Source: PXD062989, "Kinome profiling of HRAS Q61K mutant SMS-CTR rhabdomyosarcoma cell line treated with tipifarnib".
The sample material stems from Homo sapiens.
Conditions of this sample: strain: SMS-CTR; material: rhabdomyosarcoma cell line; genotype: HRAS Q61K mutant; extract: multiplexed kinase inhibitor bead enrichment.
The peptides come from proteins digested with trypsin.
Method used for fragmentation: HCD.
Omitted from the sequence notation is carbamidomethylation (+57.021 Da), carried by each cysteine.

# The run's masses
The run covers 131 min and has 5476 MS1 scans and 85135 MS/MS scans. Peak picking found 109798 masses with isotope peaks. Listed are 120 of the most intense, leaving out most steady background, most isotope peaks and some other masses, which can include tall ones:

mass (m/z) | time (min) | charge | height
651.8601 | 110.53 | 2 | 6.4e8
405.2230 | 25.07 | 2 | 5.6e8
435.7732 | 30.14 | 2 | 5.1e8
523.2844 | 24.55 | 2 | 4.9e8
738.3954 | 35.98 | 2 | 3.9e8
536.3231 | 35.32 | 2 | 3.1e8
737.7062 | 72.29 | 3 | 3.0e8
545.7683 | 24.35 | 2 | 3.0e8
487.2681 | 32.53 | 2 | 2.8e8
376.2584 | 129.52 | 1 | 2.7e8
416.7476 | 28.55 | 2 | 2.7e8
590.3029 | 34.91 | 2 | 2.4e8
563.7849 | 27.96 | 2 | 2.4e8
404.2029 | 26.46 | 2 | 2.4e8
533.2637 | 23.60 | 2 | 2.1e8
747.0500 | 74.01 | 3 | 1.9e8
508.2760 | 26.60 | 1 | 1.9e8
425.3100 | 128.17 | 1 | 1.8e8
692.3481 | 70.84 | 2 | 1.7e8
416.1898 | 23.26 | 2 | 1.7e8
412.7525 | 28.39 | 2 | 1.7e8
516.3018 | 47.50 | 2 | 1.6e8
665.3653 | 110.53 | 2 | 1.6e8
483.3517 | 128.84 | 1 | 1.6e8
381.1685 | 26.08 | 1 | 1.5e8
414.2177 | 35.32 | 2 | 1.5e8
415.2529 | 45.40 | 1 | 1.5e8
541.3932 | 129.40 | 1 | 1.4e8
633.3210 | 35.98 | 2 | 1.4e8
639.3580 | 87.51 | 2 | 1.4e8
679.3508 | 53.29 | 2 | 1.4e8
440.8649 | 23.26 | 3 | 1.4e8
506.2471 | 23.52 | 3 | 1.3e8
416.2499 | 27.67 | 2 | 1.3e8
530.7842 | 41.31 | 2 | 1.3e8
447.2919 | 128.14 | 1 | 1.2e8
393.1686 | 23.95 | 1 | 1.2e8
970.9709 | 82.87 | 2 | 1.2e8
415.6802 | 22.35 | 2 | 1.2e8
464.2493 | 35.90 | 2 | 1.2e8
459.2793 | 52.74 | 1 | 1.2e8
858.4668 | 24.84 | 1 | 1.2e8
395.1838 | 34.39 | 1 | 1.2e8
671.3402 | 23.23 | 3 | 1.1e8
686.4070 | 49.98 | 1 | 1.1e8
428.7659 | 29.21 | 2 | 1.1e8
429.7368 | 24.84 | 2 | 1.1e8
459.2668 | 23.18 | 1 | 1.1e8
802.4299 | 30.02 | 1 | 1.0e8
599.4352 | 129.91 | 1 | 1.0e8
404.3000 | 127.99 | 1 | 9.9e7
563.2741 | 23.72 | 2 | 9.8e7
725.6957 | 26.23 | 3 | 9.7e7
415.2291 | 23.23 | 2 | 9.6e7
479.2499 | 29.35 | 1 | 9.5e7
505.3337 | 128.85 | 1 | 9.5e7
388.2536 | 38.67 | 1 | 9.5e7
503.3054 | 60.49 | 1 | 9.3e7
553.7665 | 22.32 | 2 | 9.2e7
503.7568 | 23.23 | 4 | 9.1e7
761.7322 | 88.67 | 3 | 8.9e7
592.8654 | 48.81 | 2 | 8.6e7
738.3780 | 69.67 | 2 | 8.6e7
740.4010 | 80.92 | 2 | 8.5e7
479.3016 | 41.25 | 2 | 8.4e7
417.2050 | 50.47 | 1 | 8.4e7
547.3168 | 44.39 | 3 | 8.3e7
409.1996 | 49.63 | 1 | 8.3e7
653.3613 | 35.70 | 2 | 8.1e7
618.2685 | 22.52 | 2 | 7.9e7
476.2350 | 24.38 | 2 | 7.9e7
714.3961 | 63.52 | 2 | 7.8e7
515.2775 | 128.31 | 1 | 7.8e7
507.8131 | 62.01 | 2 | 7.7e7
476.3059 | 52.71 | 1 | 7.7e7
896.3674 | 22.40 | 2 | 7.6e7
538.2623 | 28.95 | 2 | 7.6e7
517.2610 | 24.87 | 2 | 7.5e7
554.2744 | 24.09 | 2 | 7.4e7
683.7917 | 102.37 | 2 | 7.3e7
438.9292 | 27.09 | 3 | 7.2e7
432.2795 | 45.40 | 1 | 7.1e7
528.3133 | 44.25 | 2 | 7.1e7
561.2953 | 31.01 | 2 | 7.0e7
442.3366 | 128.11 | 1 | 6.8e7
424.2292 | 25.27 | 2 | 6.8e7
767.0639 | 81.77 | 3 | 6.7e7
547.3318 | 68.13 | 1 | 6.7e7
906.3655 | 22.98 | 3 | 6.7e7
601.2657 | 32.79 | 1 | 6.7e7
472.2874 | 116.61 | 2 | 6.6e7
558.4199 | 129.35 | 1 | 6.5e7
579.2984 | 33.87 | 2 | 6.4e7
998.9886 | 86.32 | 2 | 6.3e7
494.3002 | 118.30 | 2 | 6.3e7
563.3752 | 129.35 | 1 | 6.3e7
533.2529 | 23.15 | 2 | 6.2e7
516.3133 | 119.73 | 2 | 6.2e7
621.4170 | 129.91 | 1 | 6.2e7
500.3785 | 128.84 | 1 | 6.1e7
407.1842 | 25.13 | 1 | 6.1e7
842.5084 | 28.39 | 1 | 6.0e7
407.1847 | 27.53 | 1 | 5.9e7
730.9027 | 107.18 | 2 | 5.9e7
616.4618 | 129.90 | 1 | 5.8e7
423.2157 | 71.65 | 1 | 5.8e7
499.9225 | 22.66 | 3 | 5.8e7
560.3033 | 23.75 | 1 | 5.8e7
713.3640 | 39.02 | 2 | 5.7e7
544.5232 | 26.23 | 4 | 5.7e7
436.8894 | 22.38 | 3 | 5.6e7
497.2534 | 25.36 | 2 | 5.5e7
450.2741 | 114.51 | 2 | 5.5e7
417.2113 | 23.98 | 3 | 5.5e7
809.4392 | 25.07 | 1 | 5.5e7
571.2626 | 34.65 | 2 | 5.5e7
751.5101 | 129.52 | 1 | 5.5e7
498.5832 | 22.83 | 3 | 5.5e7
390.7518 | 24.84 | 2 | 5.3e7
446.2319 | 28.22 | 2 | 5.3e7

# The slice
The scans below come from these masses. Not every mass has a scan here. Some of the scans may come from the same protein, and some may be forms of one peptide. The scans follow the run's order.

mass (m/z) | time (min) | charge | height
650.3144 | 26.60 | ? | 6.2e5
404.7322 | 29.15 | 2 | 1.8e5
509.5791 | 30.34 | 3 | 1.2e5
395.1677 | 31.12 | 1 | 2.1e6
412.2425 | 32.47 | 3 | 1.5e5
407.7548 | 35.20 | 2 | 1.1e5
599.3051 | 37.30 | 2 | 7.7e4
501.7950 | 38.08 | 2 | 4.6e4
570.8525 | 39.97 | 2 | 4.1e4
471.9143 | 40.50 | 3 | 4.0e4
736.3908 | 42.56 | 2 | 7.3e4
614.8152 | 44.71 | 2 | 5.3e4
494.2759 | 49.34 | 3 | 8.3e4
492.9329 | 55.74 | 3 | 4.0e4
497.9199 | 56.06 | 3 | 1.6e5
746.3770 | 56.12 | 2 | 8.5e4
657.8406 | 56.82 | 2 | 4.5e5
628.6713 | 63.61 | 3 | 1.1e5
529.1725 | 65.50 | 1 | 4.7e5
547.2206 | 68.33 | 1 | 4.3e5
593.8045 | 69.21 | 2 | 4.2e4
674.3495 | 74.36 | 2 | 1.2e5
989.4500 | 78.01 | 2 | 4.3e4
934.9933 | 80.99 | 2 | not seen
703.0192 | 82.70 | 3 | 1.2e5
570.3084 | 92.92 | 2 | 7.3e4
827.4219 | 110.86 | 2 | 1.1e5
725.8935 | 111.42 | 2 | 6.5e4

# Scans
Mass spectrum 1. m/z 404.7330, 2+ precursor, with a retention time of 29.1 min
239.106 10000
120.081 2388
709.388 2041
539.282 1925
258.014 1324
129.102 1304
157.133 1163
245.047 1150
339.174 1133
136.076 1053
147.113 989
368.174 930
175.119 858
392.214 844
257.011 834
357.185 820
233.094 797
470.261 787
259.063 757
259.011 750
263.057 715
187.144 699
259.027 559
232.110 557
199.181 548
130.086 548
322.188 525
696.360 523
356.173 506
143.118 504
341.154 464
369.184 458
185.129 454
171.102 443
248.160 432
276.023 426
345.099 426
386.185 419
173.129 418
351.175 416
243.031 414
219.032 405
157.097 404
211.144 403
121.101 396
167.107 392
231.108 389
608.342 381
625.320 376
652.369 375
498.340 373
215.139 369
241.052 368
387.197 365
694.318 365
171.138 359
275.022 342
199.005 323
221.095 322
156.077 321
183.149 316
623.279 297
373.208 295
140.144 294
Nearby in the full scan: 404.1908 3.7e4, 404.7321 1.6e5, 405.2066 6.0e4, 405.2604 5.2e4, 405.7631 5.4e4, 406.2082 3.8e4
Match: VGIFGSTK (very strong, 99%)
Interpreted peaks:
Imm-F 120.081
a2 129.102
y1-NH3 130.086
y1 147.113
b2 157.097
y2 248.160
y4 392.214
y5 539.282
y6 652.369
y7 709.388

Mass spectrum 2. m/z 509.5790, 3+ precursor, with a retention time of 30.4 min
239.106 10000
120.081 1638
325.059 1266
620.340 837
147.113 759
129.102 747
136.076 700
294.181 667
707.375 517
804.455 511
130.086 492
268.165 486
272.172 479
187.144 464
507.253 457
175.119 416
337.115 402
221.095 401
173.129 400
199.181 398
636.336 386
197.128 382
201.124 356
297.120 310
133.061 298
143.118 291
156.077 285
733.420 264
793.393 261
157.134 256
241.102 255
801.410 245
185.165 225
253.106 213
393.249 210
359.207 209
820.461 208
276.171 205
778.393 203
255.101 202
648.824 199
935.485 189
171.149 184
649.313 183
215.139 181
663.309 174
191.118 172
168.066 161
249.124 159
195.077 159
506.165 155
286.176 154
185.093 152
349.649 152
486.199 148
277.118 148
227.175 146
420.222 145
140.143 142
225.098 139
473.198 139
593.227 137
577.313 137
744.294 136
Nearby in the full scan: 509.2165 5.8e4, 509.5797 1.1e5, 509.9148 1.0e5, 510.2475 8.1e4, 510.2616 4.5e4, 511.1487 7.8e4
Match: NPENHDIANEVFK (very strong, 99%)
Interpreted peaks:
Imm-F 120.081
y1-H2O 129.102
y1-NH3 130.086
y1 147.113
b2-NH3 195.077
y3^2+ 197.128
y2-H2O 276.171
y2 294.181
y3 393.249
y5 636.336
y11-H2O^2+ 649.313
y6 707.375
y7 820.461
y8 935.485

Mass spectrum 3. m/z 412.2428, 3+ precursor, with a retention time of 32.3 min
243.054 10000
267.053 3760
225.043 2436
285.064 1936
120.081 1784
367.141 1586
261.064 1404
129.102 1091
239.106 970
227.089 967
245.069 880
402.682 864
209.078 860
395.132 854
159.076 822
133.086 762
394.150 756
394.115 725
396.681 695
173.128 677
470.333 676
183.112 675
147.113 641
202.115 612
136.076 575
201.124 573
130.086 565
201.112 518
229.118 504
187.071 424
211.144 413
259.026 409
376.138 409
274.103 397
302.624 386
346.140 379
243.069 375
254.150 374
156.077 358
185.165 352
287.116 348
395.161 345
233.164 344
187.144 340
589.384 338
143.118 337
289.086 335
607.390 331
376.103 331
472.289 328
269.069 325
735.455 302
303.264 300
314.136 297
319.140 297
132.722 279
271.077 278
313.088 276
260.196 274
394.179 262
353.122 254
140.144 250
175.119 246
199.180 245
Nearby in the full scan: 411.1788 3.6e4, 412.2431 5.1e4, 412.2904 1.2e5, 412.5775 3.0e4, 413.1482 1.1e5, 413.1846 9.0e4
Match: LDASIQHPLIK (strong, 90%)
Interpreted peaks:
y1-H2O 129.102
y1-NH3 130.086
y1 147.113
y3^2+ 187.144
a2 201.124
b2 229.118
y2 260.196
y4 470.333
y5 607.390
y6 735.455

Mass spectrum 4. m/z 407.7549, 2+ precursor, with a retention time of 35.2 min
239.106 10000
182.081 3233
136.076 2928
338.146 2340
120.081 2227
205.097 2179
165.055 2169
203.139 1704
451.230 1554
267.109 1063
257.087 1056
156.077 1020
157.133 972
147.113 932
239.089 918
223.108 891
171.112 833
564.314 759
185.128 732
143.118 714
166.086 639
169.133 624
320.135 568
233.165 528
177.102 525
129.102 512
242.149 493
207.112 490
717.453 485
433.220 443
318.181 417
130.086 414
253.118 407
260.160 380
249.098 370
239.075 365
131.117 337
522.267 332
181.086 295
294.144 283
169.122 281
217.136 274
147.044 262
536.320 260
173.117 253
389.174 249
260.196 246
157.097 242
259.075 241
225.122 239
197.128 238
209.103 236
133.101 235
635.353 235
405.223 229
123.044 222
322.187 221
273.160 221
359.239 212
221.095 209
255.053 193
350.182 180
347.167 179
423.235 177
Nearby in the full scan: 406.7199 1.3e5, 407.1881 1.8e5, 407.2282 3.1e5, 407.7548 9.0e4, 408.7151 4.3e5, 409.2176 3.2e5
Match: PSLSAVLK (weak, 45%)
Interpreted peaks:
y1-H2O 129.102
y1-NH3 130.086
y1 147.113
a2 157.097
y2 260.196
y7 717.453

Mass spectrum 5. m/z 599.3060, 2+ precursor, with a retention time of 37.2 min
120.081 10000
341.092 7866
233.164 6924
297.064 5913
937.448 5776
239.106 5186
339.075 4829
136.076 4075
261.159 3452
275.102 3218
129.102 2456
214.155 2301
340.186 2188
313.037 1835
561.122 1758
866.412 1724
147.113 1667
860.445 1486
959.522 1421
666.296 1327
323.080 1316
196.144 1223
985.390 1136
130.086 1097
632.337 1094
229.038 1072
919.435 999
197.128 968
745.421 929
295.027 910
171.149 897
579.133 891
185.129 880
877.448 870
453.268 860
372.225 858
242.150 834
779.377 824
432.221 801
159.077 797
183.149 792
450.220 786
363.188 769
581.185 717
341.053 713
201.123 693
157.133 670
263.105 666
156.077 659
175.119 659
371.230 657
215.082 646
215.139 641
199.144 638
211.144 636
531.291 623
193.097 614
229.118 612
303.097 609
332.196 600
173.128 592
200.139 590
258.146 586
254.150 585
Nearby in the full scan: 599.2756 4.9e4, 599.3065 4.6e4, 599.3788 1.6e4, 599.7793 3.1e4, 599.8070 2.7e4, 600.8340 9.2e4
Match: FLASLTDSSEK (very strong, 99%)
Interpreted peaks:
Imm-F 120.081
y1-H2O 129.102
y1-NH3 130.086
y1 147.113
a2 233.164
y2-H2O 258.146
b2 261.159
b3 332.196
y3 363.188
y4 450.220
y6 666.296
y7 779.377
y8 866.412
y9-H2O 919.435
y9 937.448

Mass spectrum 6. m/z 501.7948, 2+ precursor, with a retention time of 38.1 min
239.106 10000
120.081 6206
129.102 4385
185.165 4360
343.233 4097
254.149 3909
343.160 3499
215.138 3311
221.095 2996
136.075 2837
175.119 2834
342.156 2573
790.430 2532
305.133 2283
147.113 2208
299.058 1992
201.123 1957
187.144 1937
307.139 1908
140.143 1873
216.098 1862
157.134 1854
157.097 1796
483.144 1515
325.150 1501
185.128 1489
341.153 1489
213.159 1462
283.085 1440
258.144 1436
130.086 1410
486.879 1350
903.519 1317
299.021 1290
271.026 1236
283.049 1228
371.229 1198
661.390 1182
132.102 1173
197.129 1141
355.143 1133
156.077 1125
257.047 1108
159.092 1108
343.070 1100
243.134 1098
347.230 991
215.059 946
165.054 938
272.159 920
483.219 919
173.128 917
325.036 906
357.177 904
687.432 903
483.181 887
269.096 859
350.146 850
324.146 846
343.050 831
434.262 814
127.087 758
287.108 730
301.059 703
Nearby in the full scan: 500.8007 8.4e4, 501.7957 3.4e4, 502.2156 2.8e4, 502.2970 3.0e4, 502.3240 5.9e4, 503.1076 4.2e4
Match: VLENLSSLK (strong, 90%)
Interpreted peaks:
y1-H2O 129.102
y1-NH3 130.086
y1 147.113
a2 185.165
b2 213.159
y3 347.230
y4 434.262
y6 661.390
y7 790.430
y8 903.519

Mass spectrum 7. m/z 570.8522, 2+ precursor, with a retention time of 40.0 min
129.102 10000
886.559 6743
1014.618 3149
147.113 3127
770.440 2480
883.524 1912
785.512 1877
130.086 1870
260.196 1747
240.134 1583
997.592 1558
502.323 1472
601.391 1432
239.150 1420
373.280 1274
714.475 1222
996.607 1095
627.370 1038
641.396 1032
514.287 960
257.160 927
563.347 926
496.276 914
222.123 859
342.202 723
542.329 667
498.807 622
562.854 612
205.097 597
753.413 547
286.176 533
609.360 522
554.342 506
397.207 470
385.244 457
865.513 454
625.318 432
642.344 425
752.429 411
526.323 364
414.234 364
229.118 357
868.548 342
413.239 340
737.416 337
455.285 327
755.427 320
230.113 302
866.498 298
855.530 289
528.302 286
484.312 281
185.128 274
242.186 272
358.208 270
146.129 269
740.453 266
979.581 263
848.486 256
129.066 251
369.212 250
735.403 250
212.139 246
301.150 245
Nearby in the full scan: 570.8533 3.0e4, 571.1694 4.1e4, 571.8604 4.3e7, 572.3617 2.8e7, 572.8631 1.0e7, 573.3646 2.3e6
Match: KVNSLPEILK (very strong, 99%)
Interpreted peaks:
y1-H2O 129.102
y1-NH3 130.086
y1 147.113
y2-H2O 242.186
y2 260.196
y3 373.280
y4-H2O 484.312
y4 502.323
b5 542.329

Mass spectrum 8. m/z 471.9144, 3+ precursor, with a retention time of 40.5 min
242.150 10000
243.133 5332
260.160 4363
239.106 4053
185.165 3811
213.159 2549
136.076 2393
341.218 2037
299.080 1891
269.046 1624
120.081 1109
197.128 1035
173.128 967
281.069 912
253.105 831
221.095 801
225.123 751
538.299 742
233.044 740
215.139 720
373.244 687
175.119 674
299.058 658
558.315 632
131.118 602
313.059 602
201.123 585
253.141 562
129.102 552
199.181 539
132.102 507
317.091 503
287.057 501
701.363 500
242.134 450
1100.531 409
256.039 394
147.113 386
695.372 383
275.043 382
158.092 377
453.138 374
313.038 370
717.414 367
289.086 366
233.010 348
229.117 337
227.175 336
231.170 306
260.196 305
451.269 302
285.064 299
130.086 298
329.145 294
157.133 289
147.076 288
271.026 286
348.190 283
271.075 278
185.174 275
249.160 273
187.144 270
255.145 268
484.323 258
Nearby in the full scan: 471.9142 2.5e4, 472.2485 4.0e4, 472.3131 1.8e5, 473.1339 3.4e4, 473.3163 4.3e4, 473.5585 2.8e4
Match: ITVEEFHHVFR (moderate, 65%)
Interpreted peaks:
Imm-F 120.081
y1-NH3 158.092
y1 175.119
a2 187.144
b2-H2O 197.128
b2 215.139
y5^2+ 348.190
y4 558.315
y5 695.372
y8 1100.531

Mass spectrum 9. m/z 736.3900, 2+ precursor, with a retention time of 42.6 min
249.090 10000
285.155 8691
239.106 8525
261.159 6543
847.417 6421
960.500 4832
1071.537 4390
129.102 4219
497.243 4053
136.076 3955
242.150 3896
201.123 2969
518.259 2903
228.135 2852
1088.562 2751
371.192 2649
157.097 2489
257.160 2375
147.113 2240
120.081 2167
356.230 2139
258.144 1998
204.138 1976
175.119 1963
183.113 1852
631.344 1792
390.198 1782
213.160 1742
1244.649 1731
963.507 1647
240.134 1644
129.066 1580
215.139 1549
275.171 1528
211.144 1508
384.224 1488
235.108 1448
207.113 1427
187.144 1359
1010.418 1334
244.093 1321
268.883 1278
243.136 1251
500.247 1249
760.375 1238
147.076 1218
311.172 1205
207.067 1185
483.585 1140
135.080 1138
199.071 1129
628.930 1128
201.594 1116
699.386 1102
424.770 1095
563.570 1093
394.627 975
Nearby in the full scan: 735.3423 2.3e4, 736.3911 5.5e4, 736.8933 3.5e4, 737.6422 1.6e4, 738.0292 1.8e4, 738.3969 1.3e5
Match: GAVGVQLSEIQDQK (very strong, 99%)
Interpreted peaks:
b2 129.066
y1-H2O 129.102
y1 147.113
b3 228.135
y2-H2O 257.160
y2-NH3 258.144
y2 275.171
b4 285.155
a5 356.230
internal-EIQ 371.192
b5 384.224
y3 390.198
y4-H2O 500.247
y4 518.259
y5 631.344
y7 847.417
y8 960.500
y9-NH3 1071.537
y9 1088.562
y11 1244.649

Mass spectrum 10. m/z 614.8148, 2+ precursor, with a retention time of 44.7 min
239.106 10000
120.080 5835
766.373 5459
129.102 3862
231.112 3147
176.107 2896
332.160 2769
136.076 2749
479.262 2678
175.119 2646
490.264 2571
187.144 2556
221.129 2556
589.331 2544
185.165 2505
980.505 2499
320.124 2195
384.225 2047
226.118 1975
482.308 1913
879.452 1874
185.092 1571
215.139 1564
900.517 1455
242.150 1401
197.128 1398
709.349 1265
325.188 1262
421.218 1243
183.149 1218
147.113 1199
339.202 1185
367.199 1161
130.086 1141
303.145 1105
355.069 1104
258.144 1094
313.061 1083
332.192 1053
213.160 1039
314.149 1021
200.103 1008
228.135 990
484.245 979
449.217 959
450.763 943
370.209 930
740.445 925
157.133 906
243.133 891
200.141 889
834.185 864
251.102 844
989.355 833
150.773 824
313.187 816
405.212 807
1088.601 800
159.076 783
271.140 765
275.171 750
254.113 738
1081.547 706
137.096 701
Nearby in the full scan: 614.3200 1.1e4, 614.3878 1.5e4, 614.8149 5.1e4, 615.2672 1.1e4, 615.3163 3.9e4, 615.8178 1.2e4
Match: FTTLGTEFGQK (very strong, 99%)
Interpreted peaks:
Imm-F 120.080
y1-H2O 129.102
y1-NH3 130.086
y1 147.113
a2 221.129
b2-H2O 231.112
y2-NH3 258.144
y2 275.171
b3-H2O 332.160
y3 332.192
y4 479.262
y6 709.349
y7 766.373
y8 879.452
y9 980.505
y10 1081.547

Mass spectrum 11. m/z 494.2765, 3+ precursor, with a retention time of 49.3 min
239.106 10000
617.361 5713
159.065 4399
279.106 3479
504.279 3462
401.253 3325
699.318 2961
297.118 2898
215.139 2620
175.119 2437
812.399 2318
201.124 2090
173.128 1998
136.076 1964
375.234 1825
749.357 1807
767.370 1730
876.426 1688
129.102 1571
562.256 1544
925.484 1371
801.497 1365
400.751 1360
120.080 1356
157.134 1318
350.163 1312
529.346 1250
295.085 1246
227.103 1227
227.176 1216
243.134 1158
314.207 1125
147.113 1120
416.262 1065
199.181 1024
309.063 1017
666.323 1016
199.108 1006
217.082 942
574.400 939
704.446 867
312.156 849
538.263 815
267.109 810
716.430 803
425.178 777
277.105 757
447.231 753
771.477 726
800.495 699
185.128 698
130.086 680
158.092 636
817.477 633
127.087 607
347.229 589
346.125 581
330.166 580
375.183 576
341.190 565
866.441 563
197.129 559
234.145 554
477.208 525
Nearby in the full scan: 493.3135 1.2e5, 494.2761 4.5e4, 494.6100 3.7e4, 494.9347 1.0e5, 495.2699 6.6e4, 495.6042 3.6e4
Match: LESLLIIHDANSR (very strong, 99%)
Interpreted peaks:
y1-NH3 158.092
y1 175.119
a2 215.139
b2 243.134
b3-H2O 312.156
b3 330.166
y6^2+ 350.163
y4 447.231
y5 562.256
y6 699.318
y7 812.399
y8 925.484

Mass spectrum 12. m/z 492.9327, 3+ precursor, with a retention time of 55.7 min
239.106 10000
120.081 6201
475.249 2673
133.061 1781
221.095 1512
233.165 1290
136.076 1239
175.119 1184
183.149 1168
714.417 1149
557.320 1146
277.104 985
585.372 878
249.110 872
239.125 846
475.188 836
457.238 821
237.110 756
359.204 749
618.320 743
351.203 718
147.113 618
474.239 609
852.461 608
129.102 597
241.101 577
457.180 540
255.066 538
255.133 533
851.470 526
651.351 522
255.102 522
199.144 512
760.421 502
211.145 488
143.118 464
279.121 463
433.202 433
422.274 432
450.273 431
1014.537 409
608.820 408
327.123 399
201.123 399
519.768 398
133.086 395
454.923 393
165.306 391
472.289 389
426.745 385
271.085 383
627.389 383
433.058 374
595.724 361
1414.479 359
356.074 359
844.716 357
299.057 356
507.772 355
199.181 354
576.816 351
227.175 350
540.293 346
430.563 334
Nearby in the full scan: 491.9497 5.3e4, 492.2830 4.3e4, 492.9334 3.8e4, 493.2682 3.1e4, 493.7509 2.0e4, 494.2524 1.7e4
Match: FLTTYHELIPSR (very strong, 99%)
Interpreted peaks:
Imm-F 120.081
Imm-Y 136.076
y1 175.119
a2 233.165
y3 359.204
y4 472.289
y8^2+ 507.772
y5 585.372
y10^2+ 608.820
y6 714.417
y7 851.470
y8 1014.537

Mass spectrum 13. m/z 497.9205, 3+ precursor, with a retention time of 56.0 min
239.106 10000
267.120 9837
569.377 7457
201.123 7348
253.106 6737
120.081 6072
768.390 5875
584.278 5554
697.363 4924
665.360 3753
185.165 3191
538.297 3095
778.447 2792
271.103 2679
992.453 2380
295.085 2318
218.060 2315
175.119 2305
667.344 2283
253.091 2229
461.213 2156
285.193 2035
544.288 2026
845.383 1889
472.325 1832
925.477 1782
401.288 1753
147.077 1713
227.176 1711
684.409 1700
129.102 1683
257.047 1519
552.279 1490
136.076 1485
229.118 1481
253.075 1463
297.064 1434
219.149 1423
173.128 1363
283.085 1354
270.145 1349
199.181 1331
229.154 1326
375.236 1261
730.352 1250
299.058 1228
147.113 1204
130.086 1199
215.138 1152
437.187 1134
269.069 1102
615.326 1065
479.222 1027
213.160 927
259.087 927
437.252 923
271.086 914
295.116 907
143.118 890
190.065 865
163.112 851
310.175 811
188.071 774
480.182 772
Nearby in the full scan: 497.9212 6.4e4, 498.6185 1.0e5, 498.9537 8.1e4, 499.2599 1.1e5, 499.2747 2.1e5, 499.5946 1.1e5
Match: SSILVFDDAPHYK (strong, 90%)
Interpreted peaks:
Imm-F 120.081
y1-H2O 129.102
y1-NH3 130.086
Imm-Y 136.076
a2 147.077
y1 147.113
b3-H2O 270.145
y2 310.175
y4 544.288
y5 615.326
y6 730.352
y7 845.383
y8 992.453

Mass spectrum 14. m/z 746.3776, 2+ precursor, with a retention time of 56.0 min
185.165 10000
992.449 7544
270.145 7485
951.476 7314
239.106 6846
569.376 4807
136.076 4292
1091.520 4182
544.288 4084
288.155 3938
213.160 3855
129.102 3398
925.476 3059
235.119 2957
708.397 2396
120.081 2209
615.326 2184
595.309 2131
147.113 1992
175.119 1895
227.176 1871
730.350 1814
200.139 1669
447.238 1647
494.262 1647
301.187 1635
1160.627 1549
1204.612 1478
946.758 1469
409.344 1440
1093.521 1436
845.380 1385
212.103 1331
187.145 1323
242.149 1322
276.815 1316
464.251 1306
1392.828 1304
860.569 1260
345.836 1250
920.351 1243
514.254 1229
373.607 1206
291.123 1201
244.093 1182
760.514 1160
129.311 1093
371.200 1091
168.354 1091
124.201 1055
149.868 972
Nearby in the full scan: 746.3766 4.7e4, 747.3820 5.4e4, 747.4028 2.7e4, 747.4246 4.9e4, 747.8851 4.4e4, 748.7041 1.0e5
The same neutral mass as scan 13, in a different charge state and at about the same time. Recurring here: scan 13's y1, y4, y5, y6, y7 and y8.
Match: SSILVFDDAPHYK (very strong, 99%)
Interpreted peaks:
Imm-F 120.081
y1-H2O 129.102
Imm-Y 136.076
y1 147.113
b3-H2O 270.145
b3 288.155
y3 447.238
y4 544.288
y5 615.326
y6 730.350
y7 845.380
y8 992.449
y9 1091.520
y10 1204.612

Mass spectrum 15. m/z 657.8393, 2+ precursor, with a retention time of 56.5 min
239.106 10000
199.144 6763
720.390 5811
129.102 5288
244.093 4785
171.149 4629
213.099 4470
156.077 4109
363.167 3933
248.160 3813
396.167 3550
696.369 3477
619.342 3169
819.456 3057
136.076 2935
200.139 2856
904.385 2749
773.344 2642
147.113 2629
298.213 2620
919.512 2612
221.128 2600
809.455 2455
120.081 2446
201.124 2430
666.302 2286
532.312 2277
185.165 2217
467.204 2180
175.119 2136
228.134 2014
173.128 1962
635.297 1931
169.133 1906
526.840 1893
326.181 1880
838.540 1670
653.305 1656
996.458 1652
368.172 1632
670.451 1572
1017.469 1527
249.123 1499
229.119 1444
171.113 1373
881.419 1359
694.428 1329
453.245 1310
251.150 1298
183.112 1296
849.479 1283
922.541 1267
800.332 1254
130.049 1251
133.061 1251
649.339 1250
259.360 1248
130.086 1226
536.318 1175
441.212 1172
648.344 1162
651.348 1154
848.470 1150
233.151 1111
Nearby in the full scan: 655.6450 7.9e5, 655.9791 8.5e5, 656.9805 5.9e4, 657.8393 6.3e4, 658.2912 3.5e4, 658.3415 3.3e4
Match: [-17.0265]-QFHASVIDSVTK (very strong, 99%)
Interpreted peaks:
Imm-F 120.081
y1-H2O 129.102
y1-NH3 130.086
y1 147.113
y2 248.160
a3 368.172
b3 396.167
b8^2+ 441.212
b4 467.204
b6-H2O 635.297
b6 653.305
y8 848.470
b8 881.419
y9 919.512

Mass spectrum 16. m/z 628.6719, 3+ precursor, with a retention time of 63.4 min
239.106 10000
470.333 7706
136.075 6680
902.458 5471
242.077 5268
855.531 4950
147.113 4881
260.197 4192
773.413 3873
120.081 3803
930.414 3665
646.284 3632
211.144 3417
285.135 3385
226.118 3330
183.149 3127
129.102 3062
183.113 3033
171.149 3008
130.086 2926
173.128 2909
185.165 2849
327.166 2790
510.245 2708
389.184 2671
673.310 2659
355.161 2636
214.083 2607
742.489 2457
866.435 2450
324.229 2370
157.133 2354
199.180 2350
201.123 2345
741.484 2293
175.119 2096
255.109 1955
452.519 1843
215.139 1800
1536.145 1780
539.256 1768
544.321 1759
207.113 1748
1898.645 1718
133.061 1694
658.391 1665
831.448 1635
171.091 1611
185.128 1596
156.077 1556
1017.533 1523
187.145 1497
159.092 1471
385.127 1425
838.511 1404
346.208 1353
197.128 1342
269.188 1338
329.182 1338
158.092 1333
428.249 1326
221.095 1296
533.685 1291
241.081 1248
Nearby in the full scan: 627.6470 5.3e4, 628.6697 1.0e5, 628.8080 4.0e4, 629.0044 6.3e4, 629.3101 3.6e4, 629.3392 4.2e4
Match: FHPQYQEVNGTLPLIK (very strong, 99%)
Interpreted peaks:
Imm-F 120.081
y1-H2O 129.102
y1-NH3 130.086
Imm-Y 136.075
y1 147.113
y3^2+ 187.145
y2 260.197
b2 285.135
internal-LPL 324.229
internal-PQY 389.184
y4 470.333
b4 510.245
internal-PQYQE 646.284
b5 673.310
y7 741.484
y8-NH3 838.511
y8 855.531
b7 930.414

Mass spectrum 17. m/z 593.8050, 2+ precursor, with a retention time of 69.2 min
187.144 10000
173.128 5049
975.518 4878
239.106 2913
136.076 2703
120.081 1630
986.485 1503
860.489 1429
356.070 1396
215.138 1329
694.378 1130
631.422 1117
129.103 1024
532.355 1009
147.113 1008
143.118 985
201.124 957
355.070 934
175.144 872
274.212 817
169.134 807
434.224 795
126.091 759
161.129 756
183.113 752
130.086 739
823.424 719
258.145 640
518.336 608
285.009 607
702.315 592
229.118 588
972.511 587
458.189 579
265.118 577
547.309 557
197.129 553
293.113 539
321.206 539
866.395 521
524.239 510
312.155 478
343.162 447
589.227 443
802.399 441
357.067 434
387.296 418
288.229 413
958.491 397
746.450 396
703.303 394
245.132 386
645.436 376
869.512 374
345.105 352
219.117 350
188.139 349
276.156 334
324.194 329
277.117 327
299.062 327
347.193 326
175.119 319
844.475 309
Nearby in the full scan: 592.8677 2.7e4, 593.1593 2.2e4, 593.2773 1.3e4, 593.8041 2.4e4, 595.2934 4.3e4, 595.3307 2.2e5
Match: SIYEFLSAEK (very strong, 99%)
Interpreted peaks:
Imm-F 120.081
y1-H2O 129.103
y1-NH3 130.086
Imm-Y 136.076
y1 147.113
a2 173.128
b2-H2O 183.113
b2 201.124
y2-H2O 258.145
y2 276.156
y3 347.193
y4 434.224
y5 547.309
y6 694.378
y7 823.424
y8 986.485

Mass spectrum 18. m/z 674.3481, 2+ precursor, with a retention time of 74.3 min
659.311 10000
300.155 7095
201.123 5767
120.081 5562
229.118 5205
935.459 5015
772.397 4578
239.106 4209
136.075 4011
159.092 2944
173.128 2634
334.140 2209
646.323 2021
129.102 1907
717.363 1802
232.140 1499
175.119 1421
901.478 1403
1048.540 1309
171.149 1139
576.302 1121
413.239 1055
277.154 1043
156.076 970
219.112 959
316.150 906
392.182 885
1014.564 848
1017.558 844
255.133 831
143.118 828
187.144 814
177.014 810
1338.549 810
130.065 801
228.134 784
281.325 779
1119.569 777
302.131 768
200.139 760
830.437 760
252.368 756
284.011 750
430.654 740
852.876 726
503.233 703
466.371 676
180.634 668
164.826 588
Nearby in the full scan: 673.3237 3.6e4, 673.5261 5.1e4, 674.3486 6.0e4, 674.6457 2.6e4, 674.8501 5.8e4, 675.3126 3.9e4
Match: DLALYLPSQDGR (very strong, 99%)
Interpreted peaks:
Imm-Y 136.075
y1 175.119
a2 201.123
b2 229.118
y2 232.140
internal-LY 277.154
b3 300.155
b4 413.239
b5 576.302
y6 659.311
y7 772.397
y8 935.459
y9 1048.540
y10 1119.569

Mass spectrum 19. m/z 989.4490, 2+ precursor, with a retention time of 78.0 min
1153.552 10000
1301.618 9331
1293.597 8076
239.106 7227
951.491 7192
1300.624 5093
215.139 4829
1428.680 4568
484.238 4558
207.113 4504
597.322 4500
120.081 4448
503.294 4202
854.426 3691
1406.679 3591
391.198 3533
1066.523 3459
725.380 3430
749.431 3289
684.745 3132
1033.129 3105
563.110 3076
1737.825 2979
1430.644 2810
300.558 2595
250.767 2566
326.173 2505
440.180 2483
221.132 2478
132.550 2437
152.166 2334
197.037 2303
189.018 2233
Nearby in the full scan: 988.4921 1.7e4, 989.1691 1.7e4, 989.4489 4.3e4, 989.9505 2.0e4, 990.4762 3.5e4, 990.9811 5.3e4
Match: SFNNSQFSDSDFVNITR (strong, 90%)
Interpreted peaks:
Imm-F 120.081
a2 207.113
y4 503.294
y6 749.431
y8 951.491
y9 1066.523
y10 1153.552
y11 1300.624
y12 1428.680

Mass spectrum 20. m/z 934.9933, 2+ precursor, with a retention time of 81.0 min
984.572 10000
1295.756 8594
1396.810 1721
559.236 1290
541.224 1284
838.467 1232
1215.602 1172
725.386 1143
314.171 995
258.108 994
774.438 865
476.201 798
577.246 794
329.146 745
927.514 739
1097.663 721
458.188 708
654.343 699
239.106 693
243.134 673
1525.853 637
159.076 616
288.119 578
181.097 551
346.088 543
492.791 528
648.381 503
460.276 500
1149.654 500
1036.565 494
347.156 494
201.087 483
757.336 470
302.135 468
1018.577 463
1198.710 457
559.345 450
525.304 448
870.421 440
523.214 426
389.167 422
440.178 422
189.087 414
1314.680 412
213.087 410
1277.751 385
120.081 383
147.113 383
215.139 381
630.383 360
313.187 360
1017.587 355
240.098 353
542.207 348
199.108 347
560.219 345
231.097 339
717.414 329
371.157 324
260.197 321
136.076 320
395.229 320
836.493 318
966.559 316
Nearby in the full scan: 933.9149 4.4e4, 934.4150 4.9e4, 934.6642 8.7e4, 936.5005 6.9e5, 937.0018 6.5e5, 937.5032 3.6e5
Match: IEALQVGACPDQDVLLK (strong, 90%)
Interpreted peaks:
y1 147.113
a2 215.139
b2 243.134
y2 260.197
b3 314.171
y8 927.514
y11 1215.602
y12 1314.680

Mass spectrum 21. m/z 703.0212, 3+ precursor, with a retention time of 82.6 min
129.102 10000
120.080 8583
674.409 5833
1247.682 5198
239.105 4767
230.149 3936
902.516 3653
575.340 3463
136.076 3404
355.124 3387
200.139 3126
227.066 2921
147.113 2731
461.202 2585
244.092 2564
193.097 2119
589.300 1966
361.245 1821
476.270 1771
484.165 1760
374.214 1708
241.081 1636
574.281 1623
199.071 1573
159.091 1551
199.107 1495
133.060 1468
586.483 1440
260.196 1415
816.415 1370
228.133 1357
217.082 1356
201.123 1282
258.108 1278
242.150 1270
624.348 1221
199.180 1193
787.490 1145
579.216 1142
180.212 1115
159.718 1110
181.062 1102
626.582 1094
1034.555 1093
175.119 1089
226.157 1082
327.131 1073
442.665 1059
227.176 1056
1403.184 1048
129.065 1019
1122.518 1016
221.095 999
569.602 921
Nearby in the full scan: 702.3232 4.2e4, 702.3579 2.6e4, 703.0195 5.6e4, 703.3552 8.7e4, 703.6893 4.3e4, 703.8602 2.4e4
Match: EDQEETKPTFDIVVDTLK (very strong, 99%)
Interpreted peaks:
Imm-F 120.080
y1-H2O 129.102
y1 147.113
a2 217.082
b2-H2O 227.066
y2 260.196
b3-H2O 355.124
y3 361.245
internal-PTFD 461.202
y4 476.270
b4-H2O 484.165
y5 575.340
y11^2+ 624.348
y6 674.409
y7 787.490
y8 902.516
y11 1247.682

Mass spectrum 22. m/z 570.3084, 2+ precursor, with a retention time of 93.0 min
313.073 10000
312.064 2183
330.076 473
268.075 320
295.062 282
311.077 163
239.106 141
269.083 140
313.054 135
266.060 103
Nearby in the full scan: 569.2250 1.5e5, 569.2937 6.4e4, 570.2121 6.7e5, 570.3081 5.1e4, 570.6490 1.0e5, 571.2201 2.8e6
Match: VLELFESFR (weak, 60%)
Interpreted peaks: none made

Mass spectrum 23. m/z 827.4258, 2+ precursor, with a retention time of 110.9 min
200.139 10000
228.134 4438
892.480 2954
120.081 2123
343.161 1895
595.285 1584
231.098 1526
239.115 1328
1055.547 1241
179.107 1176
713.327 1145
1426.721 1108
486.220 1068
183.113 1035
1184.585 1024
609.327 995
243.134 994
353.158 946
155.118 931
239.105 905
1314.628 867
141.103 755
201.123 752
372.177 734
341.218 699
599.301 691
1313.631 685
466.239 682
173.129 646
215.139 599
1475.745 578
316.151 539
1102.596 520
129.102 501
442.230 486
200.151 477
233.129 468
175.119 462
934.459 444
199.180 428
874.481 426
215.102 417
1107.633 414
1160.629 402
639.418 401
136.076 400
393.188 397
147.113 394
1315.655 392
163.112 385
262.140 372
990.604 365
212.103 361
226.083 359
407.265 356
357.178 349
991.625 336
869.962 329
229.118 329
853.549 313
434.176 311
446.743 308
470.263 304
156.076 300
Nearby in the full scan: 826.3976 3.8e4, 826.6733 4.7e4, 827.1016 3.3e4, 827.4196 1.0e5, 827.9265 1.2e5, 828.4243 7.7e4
Match: NILEEYPSVSDIFK (very strong, 99%)
Interpreted peaks:
Imm-F 120.081
y1-H2O 129.102
Imm-Y 136.076
y1 147.113
a2 200.139
internal-DI-CO 201.123
internal-LE-CO 215.139
b2 228.134
internal-DI 229.118
internal-LE 243.134
internal-SDI 316.151
b3 341.218
internal-LEE 372.177
y3 407.265
y8^2+ 446.743
b4 470.263
internal-PSVSD 486.220
b5 599.301
y5 609.327
y8-H2O 874.481
y8 892.480
y9 1055.547
y10 1184.585
y11 1313.631
y11 iso1 1314.628
y12 1426.721

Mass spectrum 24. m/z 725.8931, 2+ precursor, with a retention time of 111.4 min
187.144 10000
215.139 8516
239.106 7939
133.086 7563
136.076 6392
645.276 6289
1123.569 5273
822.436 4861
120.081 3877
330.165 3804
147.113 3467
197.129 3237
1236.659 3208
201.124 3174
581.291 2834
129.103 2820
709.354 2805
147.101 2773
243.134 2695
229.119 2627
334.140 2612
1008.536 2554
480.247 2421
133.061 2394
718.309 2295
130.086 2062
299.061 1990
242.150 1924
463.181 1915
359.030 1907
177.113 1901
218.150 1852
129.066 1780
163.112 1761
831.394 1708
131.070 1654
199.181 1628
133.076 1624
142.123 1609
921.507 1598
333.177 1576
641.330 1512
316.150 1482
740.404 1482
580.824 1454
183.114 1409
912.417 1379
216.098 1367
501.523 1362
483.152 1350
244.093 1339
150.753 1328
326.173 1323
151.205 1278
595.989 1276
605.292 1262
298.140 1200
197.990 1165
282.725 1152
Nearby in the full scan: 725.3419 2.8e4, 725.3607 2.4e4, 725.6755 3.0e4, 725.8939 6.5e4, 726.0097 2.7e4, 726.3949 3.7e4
Match: ITLDSVLQTFDAK (very strong, 99%)
Interpreted peaks:
Imm-F 120.081
y1-H2O 129.103
y1-NH3 130.086
y1 147.113
a2 187.144
b2-H2O 197.129
y2-NH3 201.124
b2 215.139
y2 218.150
internal-LD 229.119
internal-LQ 242.150
y3-NH3 316.150
internal-TLD 330.165
y3 333.177
internal-FDA 334.140
y4 480.247
y5 581.291
y6 709.354
y7 822.436
y8 921.507
y9 1008.536
y10 1123.569
y11 1236.659

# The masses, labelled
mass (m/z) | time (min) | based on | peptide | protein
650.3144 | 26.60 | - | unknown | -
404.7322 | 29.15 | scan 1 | VGIFGSTK | SACS
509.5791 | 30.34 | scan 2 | NPENHDIANEVFK | SACS
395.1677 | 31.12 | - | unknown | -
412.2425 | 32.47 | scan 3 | LDASIQHPLIK | SACS
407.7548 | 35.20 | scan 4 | PSLSAVLK (only a guess) | SACS, if the peptide is right
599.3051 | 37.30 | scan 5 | FLASLTDSSEK | SACS
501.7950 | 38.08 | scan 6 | VLENLSSLK | SACS
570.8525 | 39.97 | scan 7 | KVNSLPEILK | SACS
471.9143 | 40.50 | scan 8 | ITVEEFHHVFR (uncertain) | SACS, if the peptide is right
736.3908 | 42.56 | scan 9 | GAVGVQLSEIQDQK | SACS
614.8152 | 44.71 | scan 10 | FTTLGTEFGQK | SACS
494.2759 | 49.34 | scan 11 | LESLLIIHDANSR | SACS
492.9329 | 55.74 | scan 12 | FLTTYHELIPSR | SACS
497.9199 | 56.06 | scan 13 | SSILVFDDAPHYK | SACS
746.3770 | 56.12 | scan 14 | SSILVFDDAPHYK | SACS
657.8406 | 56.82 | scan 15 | [-17.0265]-QFHASVIDSVTK | SACS
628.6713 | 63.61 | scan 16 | FHPQYQEVNGTLPLIK | SACS
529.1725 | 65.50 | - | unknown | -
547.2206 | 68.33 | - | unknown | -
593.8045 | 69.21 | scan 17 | SIYEFLSAEK | SACS
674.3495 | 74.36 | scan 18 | DLALYLPSQDGR | SACS
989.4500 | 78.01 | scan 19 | SFNNSQFSDSDFVNITR | SACS
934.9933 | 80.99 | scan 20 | IEALQVGACPDQDVLLK | SACS
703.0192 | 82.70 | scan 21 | EDQEETKPTFDIVVDTLK | SACS
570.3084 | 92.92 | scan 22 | VLELFESFR (uncertain) | SACS, if the peptide is right
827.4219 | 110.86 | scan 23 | NILEEYPSVSDIFK | SACS
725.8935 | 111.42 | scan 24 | ITLDSVLQTFDAK | SACS

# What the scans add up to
- Scans 1, 2, 3, 5, 6, 7, 9, 10, 11, 12, 13, 14, 15, 16, 17, 18, 19, 20, 21, 23 and 24: 20 peptides of Sacsin (SACS, Q9NZJ4). These scans cover residues 251-258, 855-865, 906-916, 1016-1024, 1110-1126, 1466-1479, 1524-1540, 1847-1860, 2515-2525, 2779-2790, 3157-3169, 3173-3184, 3259-3276, 3521-3533, 3666-3681, 3775-3784, 3904-3915, 3919-3931, 4299-4308 and 4341-4353 of its 4579 residues. Scans 4, 8 and 22 may belong here too.